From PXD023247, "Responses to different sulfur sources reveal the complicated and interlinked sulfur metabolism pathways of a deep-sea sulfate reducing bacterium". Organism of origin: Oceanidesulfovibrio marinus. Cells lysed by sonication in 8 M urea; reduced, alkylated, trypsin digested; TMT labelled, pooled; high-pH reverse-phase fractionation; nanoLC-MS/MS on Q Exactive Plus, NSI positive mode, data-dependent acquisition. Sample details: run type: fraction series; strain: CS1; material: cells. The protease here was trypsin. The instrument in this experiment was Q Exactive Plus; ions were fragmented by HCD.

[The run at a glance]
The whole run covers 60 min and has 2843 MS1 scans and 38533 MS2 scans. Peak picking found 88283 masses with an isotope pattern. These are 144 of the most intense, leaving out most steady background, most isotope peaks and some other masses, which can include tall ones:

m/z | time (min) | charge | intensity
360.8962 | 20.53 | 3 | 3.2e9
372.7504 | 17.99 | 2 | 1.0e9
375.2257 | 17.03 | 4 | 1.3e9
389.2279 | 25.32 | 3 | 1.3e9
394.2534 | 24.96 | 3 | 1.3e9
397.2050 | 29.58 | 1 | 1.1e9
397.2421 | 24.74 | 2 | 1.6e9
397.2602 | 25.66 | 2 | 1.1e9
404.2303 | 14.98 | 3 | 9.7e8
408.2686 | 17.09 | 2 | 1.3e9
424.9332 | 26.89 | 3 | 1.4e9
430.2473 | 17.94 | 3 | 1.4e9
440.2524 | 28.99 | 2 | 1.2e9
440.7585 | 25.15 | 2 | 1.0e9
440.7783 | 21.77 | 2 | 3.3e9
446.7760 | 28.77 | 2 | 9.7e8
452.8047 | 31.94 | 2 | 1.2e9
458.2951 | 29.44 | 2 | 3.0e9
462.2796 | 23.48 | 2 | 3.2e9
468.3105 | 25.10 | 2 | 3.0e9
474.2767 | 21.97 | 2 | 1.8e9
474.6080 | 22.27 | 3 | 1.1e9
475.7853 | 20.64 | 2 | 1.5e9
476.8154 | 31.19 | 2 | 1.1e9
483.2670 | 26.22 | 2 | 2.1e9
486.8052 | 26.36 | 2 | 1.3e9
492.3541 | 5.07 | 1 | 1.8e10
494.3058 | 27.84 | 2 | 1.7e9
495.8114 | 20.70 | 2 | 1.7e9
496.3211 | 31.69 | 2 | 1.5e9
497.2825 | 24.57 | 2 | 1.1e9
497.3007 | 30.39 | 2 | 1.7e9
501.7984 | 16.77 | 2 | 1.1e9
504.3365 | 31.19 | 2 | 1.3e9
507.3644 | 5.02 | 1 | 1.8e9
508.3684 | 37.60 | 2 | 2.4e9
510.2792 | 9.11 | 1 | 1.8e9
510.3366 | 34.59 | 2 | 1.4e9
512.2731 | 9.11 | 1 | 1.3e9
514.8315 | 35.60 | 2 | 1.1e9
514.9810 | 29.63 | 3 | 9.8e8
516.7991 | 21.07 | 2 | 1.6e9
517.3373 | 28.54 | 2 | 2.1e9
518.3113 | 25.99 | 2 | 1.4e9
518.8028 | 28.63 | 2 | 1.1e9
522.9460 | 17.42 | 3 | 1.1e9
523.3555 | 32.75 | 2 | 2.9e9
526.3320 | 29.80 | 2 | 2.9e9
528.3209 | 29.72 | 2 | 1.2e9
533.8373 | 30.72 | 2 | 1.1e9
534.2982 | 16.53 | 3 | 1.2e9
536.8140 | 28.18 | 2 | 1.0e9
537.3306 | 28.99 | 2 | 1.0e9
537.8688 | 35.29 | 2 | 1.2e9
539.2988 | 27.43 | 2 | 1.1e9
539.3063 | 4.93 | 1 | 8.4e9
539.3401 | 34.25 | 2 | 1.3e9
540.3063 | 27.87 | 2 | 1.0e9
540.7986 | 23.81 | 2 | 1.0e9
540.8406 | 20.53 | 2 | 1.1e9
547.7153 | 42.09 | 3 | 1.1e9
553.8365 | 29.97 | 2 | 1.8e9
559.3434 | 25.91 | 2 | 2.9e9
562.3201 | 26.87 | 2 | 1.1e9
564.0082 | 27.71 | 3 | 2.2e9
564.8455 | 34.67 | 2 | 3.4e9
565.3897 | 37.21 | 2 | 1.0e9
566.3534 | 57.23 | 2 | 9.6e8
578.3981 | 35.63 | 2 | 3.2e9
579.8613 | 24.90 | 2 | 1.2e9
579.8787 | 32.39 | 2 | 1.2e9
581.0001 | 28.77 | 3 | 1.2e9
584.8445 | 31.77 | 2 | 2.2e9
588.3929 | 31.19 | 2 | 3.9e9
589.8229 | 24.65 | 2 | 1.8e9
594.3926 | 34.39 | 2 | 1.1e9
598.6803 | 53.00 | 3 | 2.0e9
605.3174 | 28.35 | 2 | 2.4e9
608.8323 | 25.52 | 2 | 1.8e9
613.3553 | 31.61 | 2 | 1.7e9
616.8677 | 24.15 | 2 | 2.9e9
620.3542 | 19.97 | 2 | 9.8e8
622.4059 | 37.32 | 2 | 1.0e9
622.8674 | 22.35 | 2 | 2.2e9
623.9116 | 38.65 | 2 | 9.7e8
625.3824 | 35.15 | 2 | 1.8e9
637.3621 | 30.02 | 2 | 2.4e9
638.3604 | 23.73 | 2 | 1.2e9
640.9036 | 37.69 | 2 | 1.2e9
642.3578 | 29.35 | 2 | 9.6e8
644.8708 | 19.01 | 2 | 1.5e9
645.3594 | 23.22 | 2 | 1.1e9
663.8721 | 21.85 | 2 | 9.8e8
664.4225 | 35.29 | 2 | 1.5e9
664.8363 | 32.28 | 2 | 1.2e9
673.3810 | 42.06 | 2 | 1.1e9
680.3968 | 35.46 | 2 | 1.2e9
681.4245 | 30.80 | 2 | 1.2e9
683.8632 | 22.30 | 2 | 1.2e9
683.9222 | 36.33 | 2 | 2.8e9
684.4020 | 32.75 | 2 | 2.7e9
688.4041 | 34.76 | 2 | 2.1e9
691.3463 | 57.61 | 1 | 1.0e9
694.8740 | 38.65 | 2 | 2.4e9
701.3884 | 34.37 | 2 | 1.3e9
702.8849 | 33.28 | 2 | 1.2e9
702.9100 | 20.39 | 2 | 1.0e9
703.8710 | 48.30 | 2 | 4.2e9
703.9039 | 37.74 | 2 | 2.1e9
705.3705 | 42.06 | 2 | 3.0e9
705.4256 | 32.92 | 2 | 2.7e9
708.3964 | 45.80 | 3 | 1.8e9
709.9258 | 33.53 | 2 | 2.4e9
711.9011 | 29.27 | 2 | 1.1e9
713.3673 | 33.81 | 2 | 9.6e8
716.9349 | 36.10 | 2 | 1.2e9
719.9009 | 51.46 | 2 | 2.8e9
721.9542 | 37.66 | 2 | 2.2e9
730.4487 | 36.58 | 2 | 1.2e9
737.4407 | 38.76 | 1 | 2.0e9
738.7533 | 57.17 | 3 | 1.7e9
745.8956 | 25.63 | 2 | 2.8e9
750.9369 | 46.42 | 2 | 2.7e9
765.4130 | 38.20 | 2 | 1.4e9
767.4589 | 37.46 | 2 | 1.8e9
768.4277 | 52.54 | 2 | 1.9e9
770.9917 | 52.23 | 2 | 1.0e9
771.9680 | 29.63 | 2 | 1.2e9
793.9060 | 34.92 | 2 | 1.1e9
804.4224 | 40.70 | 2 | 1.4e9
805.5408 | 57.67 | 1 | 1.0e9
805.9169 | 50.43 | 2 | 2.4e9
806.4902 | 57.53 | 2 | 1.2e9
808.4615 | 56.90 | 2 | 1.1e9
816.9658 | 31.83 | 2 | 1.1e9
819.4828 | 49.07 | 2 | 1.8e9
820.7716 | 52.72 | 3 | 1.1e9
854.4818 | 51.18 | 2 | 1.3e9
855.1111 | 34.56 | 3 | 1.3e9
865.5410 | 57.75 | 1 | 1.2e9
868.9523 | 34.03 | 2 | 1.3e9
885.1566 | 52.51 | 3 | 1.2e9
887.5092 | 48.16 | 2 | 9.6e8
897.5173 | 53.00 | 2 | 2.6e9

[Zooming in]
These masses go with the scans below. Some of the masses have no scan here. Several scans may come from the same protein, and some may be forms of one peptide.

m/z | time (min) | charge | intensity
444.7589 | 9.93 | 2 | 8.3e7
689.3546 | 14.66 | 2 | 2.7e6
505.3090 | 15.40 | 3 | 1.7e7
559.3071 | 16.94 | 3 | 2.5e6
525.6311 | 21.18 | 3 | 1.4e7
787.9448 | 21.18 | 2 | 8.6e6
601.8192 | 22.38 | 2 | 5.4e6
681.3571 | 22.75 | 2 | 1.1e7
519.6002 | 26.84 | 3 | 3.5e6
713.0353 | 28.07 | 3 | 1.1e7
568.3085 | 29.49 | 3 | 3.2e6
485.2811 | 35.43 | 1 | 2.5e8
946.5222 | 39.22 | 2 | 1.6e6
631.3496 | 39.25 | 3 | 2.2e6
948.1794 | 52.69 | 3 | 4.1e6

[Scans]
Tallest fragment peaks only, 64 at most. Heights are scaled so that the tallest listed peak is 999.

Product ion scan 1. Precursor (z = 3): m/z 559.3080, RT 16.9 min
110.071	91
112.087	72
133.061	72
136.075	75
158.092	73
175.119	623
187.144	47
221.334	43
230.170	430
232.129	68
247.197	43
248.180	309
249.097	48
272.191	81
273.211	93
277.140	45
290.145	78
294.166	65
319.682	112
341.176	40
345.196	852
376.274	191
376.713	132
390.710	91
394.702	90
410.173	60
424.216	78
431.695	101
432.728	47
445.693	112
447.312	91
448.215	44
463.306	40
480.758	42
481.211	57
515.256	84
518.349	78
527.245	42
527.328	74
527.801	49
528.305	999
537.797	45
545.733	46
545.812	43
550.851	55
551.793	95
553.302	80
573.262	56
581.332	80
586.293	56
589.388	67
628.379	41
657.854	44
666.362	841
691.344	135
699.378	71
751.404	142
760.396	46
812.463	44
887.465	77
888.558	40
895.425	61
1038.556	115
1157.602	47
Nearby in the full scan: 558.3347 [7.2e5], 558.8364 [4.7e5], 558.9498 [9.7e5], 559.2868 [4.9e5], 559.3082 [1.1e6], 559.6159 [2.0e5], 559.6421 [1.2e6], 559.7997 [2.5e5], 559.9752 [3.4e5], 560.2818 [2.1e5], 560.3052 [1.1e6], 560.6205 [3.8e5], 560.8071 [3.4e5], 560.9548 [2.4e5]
Best candidate: [TMT6plex]-N[Deamidated]HRPEILAPAGDR, confident
Matched peaks: [(175.119, "y(1)"), (290.145, "y(2)"), (515.256, "y(5)"), (586.293, "y(6)"), (699.378, "y(7)"), (812.463, "y(8)"), (1038.556, "y(10)"), (666.362, "y(12)^2+"), (345.196, "b(1)"), (319.682, "b(3)^2+"), (432.728, "b(5)^2+"), (545.812, "b(7)^2+"), (581.332, "b(8)^2+"), (751.404, "b(12)^2+"), (158.092, "y(1)-NH3"), (657.854, "y(12)-NH3^2+"), (424.216, "b(5)-NH3^2+"), (480.758, "b(6)-NH3^2+"), (553.302, "precursor-H2O^3+"), (294.166, "int HR"), (110.071, "H immonium"), (112.087, "R-NH3 immonium"), (230.170, "intact tag")]

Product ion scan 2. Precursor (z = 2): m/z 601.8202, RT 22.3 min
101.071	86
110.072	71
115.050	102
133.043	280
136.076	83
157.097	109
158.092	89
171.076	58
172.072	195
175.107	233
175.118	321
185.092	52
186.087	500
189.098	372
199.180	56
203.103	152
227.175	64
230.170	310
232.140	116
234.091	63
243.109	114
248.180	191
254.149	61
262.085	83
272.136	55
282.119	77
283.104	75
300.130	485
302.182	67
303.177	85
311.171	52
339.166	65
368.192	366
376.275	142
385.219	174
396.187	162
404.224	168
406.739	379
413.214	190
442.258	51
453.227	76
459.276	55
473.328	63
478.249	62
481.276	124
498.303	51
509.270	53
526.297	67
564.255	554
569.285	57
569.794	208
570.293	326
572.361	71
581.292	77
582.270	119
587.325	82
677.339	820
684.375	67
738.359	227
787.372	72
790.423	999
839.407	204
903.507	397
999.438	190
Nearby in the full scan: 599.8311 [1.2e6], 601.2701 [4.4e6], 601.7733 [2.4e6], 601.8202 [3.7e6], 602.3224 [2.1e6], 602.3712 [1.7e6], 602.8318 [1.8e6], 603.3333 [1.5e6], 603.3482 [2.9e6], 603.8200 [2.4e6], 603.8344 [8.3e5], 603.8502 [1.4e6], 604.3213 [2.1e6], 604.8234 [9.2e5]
Best candidate: GGGQILLC[Carbamidomethyl]TAGR, confident
Matched peaks: [(175.118, "y(1)"), (232.140, "y(2)"), (303.177, "y(3)"), (404.224, "y(4)"), (564.255, "y(5)"), (677.339, "y(6)"), (790.423, "y(7)"), (903.507, "y(8)"), (115.050, "b(2)"), (172.072, "b(3)"), (300.130, "b(4)"), (413.214, "b(5)"), (526.297, "b(6)"), (158.092, "y(1)-NH3"), (282.119, "b(4)-H2O"), (283.104, "b(4)-NH3"), (396.187, "b(5)-NH3"), (509.270, "b(6)-NH3"), (272.136, "a(4)"), (385.219, "a(5)"), (498.303, "a(6)"), (186.087, "int GQ"), (199.180, "int IL-CO"), (227.175, "int IL"), (234.091, "int C[Carbamidomethyl]T-CO"), (243.109, "int GGQ"), (262.085, "int C[Carbamidomethyl]T"), (101.071, "Q immonium"), (133.043, "C(cam) immonium")]

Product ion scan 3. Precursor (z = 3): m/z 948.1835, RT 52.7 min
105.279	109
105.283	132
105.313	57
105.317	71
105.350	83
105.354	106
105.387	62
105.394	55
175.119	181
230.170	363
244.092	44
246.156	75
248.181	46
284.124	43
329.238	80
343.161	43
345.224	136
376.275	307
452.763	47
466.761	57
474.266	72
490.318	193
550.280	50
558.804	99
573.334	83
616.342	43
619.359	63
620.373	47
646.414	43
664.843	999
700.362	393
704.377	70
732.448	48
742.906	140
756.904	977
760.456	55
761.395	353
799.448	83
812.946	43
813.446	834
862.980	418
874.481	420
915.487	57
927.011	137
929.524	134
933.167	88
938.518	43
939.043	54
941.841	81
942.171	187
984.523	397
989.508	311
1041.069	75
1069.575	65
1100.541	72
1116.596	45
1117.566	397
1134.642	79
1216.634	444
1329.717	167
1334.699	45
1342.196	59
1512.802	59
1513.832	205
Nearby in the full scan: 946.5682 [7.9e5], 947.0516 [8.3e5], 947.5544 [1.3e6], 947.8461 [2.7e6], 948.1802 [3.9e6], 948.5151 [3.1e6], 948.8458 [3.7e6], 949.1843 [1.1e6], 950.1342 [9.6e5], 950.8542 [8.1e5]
Best candidate: [TMT6plex]-FSRPNTPSPDALIVQDLGMVEVAR via the M+1 peak, fairly confident
Matched peaks: [(175.119, "y(1)"), (246.156, "y(2)"), (345.224, "y(3)"), (474.266, "y(4)"), (573.334, "y(5)"), (704.377, "y(6)"), (761.395, "y(7)"), (874.481, "y(8)"), (989.508, "y(9)"), (1117.566, "y(10)"), (1216.634, "y(11)"), (1329.717, "y(12)"), (1513.832, "y(14)"), (620.373, "b(3)"), (466.761, "b(6)^2+"), (1116.596, "b(8)"), (558.804, "b(8)^2+"), (664.843, "b(10)^2+"), (700.362, "b(11)^2+"), (1512.802, "b(12)"), (756.904, "b(12)^2+"), (813.446, "b(13)^2+"), (862.980, "b(14)^2+"), (927.011, "b(15)^2+"), (984.523, "b(16)^2+"), (1041.069, "b(17)^2+"), (1069.575, "b(18)^2+"), (1100.541, "y(10)-NH3"), (915.487, "b(6)-NH3"), (941.841, "precursor-H2O^3+"), (942.171, "precursor-NH3^3+"), (244.092, "int QD"), (284.124, "int PDA"), (343.161, "int VQD"), (230.170, "intact tag")]

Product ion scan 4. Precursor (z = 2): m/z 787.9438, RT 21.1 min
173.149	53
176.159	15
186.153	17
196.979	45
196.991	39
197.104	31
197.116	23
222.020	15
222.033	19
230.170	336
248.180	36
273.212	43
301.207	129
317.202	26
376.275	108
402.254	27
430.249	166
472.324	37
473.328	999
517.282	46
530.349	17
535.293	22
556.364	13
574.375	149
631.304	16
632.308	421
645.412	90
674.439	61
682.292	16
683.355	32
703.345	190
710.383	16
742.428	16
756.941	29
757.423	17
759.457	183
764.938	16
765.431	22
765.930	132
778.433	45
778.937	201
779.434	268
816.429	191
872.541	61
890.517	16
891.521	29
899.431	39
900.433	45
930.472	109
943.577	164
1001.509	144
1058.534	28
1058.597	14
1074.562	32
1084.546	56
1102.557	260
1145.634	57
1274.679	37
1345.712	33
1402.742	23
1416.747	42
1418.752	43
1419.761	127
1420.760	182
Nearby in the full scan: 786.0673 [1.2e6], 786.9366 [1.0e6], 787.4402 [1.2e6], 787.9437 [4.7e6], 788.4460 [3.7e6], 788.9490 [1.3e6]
Best candidate: [TMT6plex]-AESDAINATPK[TMT6plex], confident
Matched peaks: [(376.275, "y(1)"), (473.328, "y(2)"), (574.375, "y(3)"), (645.412, "y(4)"), (759.457, "y(5)"), (872.541, "y(6)"), (943.577, "y(7)"), (1058.597, "y(8)"), (1145.634, "y(9)"), (1274.679, "y(10)"), (301.207, "b(1)"), (430.249, "b(2)"), (517.282, "b(3)"), (632.308, "b(4)"), (703.345, "b(5)"), (816.429, "b(6)"), (930.472, "b(7)"), (1001.509, "b(8)"), (1102.557, "b(9)"), (556.364, "y(3)-H2O"), (742.428, "y(5)-NH3"), (1084.546, "b(9)-H2O"), (273.212, "a(1)"), (402.254, "a(2)"), (1074.562, "a(9)"), (778.937, "precursor-H2O^2+"), (779.434, "precursor-NH3^2+"), (230.170, "intact tag")]

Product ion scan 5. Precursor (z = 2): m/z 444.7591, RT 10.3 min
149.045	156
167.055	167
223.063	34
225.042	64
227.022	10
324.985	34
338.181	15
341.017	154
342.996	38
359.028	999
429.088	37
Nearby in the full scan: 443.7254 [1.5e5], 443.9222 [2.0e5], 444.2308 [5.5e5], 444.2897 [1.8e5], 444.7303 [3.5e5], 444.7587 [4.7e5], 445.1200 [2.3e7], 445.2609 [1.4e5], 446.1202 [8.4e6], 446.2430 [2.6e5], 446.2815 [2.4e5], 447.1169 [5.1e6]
Best candidate: none found

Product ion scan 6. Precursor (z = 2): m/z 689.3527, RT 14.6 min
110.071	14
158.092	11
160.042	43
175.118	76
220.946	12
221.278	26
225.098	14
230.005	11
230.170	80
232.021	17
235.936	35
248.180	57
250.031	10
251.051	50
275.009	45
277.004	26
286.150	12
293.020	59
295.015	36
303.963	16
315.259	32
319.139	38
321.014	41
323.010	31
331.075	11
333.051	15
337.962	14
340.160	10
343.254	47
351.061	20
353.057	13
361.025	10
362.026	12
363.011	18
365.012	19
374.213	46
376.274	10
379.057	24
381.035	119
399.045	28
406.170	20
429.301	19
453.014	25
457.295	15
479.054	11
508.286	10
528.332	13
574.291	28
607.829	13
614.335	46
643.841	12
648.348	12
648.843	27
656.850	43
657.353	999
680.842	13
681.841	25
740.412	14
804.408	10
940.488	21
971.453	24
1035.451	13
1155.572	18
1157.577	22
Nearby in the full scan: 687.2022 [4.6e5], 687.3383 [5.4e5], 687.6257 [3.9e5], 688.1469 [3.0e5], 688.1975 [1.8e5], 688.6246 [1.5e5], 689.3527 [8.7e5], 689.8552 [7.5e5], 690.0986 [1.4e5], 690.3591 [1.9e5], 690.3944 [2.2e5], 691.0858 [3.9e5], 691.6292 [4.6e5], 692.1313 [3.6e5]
Best candidate: [TMT6plex]-INAM[Oxidation]EAEAQR, confident
Matched peaks: [(175.118, "y(1)"), (374.213, "y(3)"), (574.291, "y(5)"), (1035.451, "y(9)"), (343.254, "b(1)"), (457.295, "b(2)"), (528.332, "b(3)"), (804.408, "b(5)"), (158.092, "y(1)-NH3"), (286.150, "y(2)-NH3"), (971.453, "y(9)-CH4SO"), (657.353, "b(4)-H2O"), (740.412, "b(5)-CH4SO"), (940.488, "b(7)-CH4SO"), (315.259, "a(1)"), (429.301, "a(2)"), (680.842, "precursor-NH3^2+"), (230.170, "intact tag")]

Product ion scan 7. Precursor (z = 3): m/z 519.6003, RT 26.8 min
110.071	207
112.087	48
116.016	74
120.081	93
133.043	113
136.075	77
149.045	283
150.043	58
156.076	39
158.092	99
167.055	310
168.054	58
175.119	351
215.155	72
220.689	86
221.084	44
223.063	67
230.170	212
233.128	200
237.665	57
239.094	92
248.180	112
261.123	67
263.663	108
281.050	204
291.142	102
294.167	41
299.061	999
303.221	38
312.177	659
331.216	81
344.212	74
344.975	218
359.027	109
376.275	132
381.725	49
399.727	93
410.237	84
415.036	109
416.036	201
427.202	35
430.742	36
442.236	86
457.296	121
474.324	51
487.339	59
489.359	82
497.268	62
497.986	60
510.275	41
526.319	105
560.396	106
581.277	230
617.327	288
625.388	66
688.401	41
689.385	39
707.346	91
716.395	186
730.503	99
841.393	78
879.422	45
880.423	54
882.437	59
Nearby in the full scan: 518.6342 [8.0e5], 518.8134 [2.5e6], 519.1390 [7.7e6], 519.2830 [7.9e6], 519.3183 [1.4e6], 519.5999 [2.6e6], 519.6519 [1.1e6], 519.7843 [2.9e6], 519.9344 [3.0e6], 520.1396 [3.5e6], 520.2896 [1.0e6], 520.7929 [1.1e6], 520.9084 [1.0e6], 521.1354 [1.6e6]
Best candidate: [TMT6plex]-NIC[Carbamidomethyl]VPYPGN[Deamidated]HR, confident
Matched peaks: [(175.119, "y(1)"), (312.177, "y(2)"), (427.202, "y(3)"), (581.277, "y(5)"), (291.142, "y(5)^2+"), (841.393, "y(7)"), (344.212, "b(1)"), (457.296, "b(2)"), (617.327, "b(3)"), (716.395, "b(4)"), (158.092, "y(1)-NH3"), (294.167, "y(2)-H2O"), (688.401, "a(4)"), (110.071, "H immonium"), (112.087, "R-NH3 immonium"), (133.043, "C(cam) immonium"), (136.075, "Y immonium"), (230.170, "intact tag")]

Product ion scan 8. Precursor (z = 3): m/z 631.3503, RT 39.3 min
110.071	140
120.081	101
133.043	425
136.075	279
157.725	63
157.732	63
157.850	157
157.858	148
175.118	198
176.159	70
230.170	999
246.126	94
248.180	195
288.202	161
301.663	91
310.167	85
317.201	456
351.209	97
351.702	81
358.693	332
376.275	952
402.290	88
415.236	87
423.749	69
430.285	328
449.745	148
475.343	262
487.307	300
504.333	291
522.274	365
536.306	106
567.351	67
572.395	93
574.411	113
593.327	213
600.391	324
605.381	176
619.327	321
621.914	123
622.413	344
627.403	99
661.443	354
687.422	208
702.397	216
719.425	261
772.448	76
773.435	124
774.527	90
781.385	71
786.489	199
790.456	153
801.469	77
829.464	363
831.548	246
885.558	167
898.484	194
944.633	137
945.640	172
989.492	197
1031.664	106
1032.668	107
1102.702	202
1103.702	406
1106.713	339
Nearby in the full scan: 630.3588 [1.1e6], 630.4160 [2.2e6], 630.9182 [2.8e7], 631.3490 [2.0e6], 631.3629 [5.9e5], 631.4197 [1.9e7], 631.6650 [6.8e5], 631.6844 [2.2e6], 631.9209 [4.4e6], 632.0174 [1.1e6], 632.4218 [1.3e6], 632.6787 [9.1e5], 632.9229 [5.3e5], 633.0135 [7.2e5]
Best candidate: [TMT6plex]-YEPPLC[Carbamidomethyl]LANTQK[TMT6plex], confident
Matched peaks: [(376.275, "y(1)"), (504.333, "y(2)"), (605.381, "y(3)"), (719.425, "y(4)"), (790.456, "y(5)"), (522.274, "b(2)"), (619.327, "b(3)"), (829.464, "b(5)"), (989.492, "b(6)"), (487.307, "y(2)-NH3"), (702.397, "y(4)-NH3"), (351.209, "y(4)-H2O^2+"), (351.702, "y(4)-NH3^2+"), (772.448, "y(5)-H2O"), (773.435, "y(5)-NH3"), (801.469, "a(5)"), (133.043, "C(cam) immonium"), (136.075, "Y immonium"), (230.170, "intact tag")]

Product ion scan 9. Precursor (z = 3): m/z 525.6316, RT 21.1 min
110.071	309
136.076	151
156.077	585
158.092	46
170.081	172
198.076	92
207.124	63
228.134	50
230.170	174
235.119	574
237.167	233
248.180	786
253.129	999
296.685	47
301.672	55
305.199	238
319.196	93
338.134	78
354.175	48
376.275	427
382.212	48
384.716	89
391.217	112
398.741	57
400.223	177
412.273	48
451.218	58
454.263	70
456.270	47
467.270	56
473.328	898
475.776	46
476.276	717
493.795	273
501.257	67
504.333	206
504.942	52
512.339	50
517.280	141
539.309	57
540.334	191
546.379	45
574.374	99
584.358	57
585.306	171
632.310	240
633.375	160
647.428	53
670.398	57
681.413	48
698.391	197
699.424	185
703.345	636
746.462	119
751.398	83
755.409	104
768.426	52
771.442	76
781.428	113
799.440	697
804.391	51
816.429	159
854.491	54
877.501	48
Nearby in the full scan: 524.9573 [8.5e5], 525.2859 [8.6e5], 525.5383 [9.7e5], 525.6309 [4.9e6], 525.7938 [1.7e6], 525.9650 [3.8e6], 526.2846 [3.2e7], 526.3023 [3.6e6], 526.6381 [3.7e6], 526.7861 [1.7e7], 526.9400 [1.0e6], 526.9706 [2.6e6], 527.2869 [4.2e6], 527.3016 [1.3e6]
Same neutral mass as scan 4, at another charge and at about the same time. The peaks in common include that scan's b(3), b(4), b(5), b(6), y(1), y(2) and y(3).
Best candidate: [TMT6plex]-AESDAINATPK[TMT6plex], confident
Matched peaks: [(376.275, "y(1)"), (473.328, "y(2)"), (237.167, "y(2)^2+"), (574.374, "y(3)"), (517.280, "b(3)"), (632.310, "b(4)"), (703.345, "b(5)"), (816.429, "b(6)"), (230.170, "intact tag")]

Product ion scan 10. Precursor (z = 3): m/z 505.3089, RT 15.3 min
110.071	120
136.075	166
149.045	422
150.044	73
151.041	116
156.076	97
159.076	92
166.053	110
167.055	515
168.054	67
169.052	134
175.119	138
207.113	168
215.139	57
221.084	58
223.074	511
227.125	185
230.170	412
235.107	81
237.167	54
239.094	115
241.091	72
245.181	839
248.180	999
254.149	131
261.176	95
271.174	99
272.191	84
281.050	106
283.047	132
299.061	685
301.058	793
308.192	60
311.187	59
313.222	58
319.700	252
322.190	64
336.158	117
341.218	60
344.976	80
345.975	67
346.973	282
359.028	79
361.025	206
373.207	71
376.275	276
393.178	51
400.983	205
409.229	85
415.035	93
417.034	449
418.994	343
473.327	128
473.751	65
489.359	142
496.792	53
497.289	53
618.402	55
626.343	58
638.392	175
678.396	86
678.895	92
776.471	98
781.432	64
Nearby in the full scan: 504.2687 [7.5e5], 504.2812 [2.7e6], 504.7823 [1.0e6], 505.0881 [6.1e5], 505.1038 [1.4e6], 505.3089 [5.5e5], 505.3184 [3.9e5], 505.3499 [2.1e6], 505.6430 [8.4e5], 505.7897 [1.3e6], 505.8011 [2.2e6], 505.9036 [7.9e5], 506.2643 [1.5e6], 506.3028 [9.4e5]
Best candidate: [TMT6plex]-QREPLTSPK[TMT6plex], fairly confident
Matched peaks: [(376.275, "y(1)"), (473.327, "y(2)"), (237.167, "y(2)^2+"), (322.190, "b(3)^2+"), (626.343, "b(3)-NH3"), (230.170, "intact tag")]

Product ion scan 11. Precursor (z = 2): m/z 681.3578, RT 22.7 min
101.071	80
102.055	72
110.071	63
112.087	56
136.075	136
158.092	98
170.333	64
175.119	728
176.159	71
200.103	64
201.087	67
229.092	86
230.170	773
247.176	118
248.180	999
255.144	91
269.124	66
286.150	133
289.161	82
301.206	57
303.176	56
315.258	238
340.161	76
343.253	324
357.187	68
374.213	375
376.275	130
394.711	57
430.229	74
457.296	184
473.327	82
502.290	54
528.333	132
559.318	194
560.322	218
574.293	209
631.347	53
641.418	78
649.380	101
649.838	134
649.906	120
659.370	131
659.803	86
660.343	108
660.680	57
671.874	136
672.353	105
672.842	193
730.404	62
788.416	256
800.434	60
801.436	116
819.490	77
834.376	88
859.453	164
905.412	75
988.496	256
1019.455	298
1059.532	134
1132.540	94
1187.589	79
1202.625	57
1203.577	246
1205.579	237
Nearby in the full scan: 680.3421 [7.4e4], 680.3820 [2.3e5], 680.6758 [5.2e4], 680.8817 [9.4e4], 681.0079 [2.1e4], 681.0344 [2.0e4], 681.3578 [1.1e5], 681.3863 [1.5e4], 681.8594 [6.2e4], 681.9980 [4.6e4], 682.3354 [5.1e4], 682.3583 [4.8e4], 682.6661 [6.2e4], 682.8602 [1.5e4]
Relative to scan 6, this peptide measures about 15.99 Da lighter. The peaks in common include that scan's b(1), b(2), b(3), y(1), y(3) and y(5). Moved by the same mass: that scan's b(5) to 788.416, y(9) to 1019.455.
Best candidate: [TMT6plex]-INAMEAEAQR, confident
Matched peaks: [(175.119, "y(1)"), (303.176, "y(2)"), (374.213, "y(3)"), (574.293, "y(5)"), (834.376, "y(7)"), (905.412, "y(8)"), (1019.455, "y(9)"), (343.253, "b(1)"), (457.296, "b(2)"), (528.333, "b(3)"), (659.370, "b(4)"), (788.416, "b(5)"), (859.453, "b(6)"), (988.496, "b(7)"), (1059.532, "b(8)"), (1187.589, "b(9)"), (158.092, "y(1)-NH3"), (286.150, "y(2)-NH3"), (357.187, "y(3)-NH3"), (315.258, "a(1)"), (672.353, "precursor-H2O^2+"), (672.842, "precursor-NH3^2+"), (200.103, "int AQ"), (201.087, "int EA"), (101.071, "Q immonium"), (102.055, "E immonium"), (112.087, "R-NH3 immonium"), (230.170, "intact tag")]

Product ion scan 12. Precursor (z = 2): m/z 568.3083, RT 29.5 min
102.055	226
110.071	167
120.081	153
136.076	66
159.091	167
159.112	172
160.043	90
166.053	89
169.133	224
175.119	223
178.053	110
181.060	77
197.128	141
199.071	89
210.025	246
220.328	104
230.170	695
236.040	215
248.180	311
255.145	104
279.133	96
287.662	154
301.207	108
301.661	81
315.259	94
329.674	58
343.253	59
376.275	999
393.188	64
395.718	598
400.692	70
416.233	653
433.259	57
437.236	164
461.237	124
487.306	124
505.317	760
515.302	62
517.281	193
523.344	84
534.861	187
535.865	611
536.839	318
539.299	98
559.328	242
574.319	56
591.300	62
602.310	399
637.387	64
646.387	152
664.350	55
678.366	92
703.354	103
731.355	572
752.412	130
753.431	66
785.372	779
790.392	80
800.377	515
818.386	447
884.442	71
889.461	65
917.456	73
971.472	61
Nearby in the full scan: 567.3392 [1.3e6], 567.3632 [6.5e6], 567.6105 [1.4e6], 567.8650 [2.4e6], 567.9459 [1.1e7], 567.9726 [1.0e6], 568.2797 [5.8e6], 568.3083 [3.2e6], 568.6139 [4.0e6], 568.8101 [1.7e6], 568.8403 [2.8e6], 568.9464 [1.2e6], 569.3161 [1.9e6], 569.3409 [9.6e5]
Best candidate: [TMT6plex]-GEVYWPR, tentative
Matched peaks: [(175.119, "y(1)"), (416.233, "b(2)"), (515.302, "b(3)"), (678.366, "b(4)"), (255.145, "y(2)-NH3"), (703.354, "y(5)-NH3"), (487.306, "a(3)"), (102.055, "E immonium"), (136.076, "Y immonium"), (159.091, "W immonium"), (230.170, "intact tag")]

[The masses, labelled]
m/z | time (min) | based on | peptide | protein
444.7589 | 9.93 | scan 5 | unlabelled | -
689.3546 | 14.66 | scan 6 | [TMT6plex]-INAM[Oxidation]EAEAQR | U32 family peptidase (A0ABX6NJX4)
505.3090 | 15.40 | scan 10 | [TMT6plex]-QREPLTSPK[TMT6plex] | U32 family peptidase (A0ABX6NJX4)
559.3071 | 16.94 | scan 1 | [TMT6plex]-N[Deamidated]HRPEILAPAGDR | U32 family peptidase (A0ABX6NJX4)
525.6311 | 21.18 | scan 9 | [TMT6plex]-AESDAINATPK[TMT6plex] | DKNYY family protein (A0ABX6NBP6)
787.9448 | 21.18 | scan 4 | [TMT6plex]-AESDAINATPK[TMT6plex] | DKNYY family protein (A0ABX6NBP6)
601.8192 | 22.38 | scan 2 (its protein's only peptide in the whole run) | GGGQILLC[Carbamidomethyl]TAGR | Cupin domain-containing protein (A0ABX6NAZ7) (rests on one peptide)
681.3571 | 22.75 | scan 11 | [TMT6plex]-INAMEAEAQR | U32 family peptidase (A0ABX6NJX4)
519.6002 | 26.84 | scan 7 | [TMT6plex]-NIC[Carbamidomethyl]VPYPGN[Deamidated]HR | DKNYY family protein (A0ABX6NBP6)
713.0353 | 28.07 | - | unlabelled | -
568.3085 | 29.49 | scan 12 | [TMT6plex]-GEVYWPR (uncertain) | U32 family peptidase (A0ABX6NJX4), if the peptide is right
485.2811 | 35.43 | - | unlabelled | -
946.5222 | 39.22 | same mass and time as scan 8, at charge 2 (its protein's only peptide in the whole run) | [TMT6plex]-YEPPLC[Carbamidomethyl]LANTQK[TMT6plex] | Leucine-binding protein domain-containing protein (A0A6P1ZKL9) (rests on one peptide)
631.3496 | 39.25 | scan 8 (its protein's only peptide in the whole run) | [TMT6plex]-YEPPLC[Carbamidomethyl]LANTQK[TMT6plex] | Leucine-binding protein domain-containing protein (A0A6P1ZKL9) (rests on one peptide)
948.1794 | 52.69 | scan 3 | [TMT6plex]-FSRPNTPSPDALIVQDLGMVEVAR via the M+1 peak | U32 family peptidase (A0ABX6NJX4)

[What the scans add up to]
- Scans 1, 3, 6, 10 and 11: 4 peptides of U32 family peptidase (E8L03_19440, A0ABX6NJX4). These scans cover residues 11-23, 95-118, 454-463 and 664-672 of its 737 residues. Scan 12 may belong here too.
- Scans 4, 7 and 9: 2 peptides of DKNYY family protein (E8L03_03295, A0ABX6NBP6). These scans cover residues 29-39 and 178-188 of its 315 residues.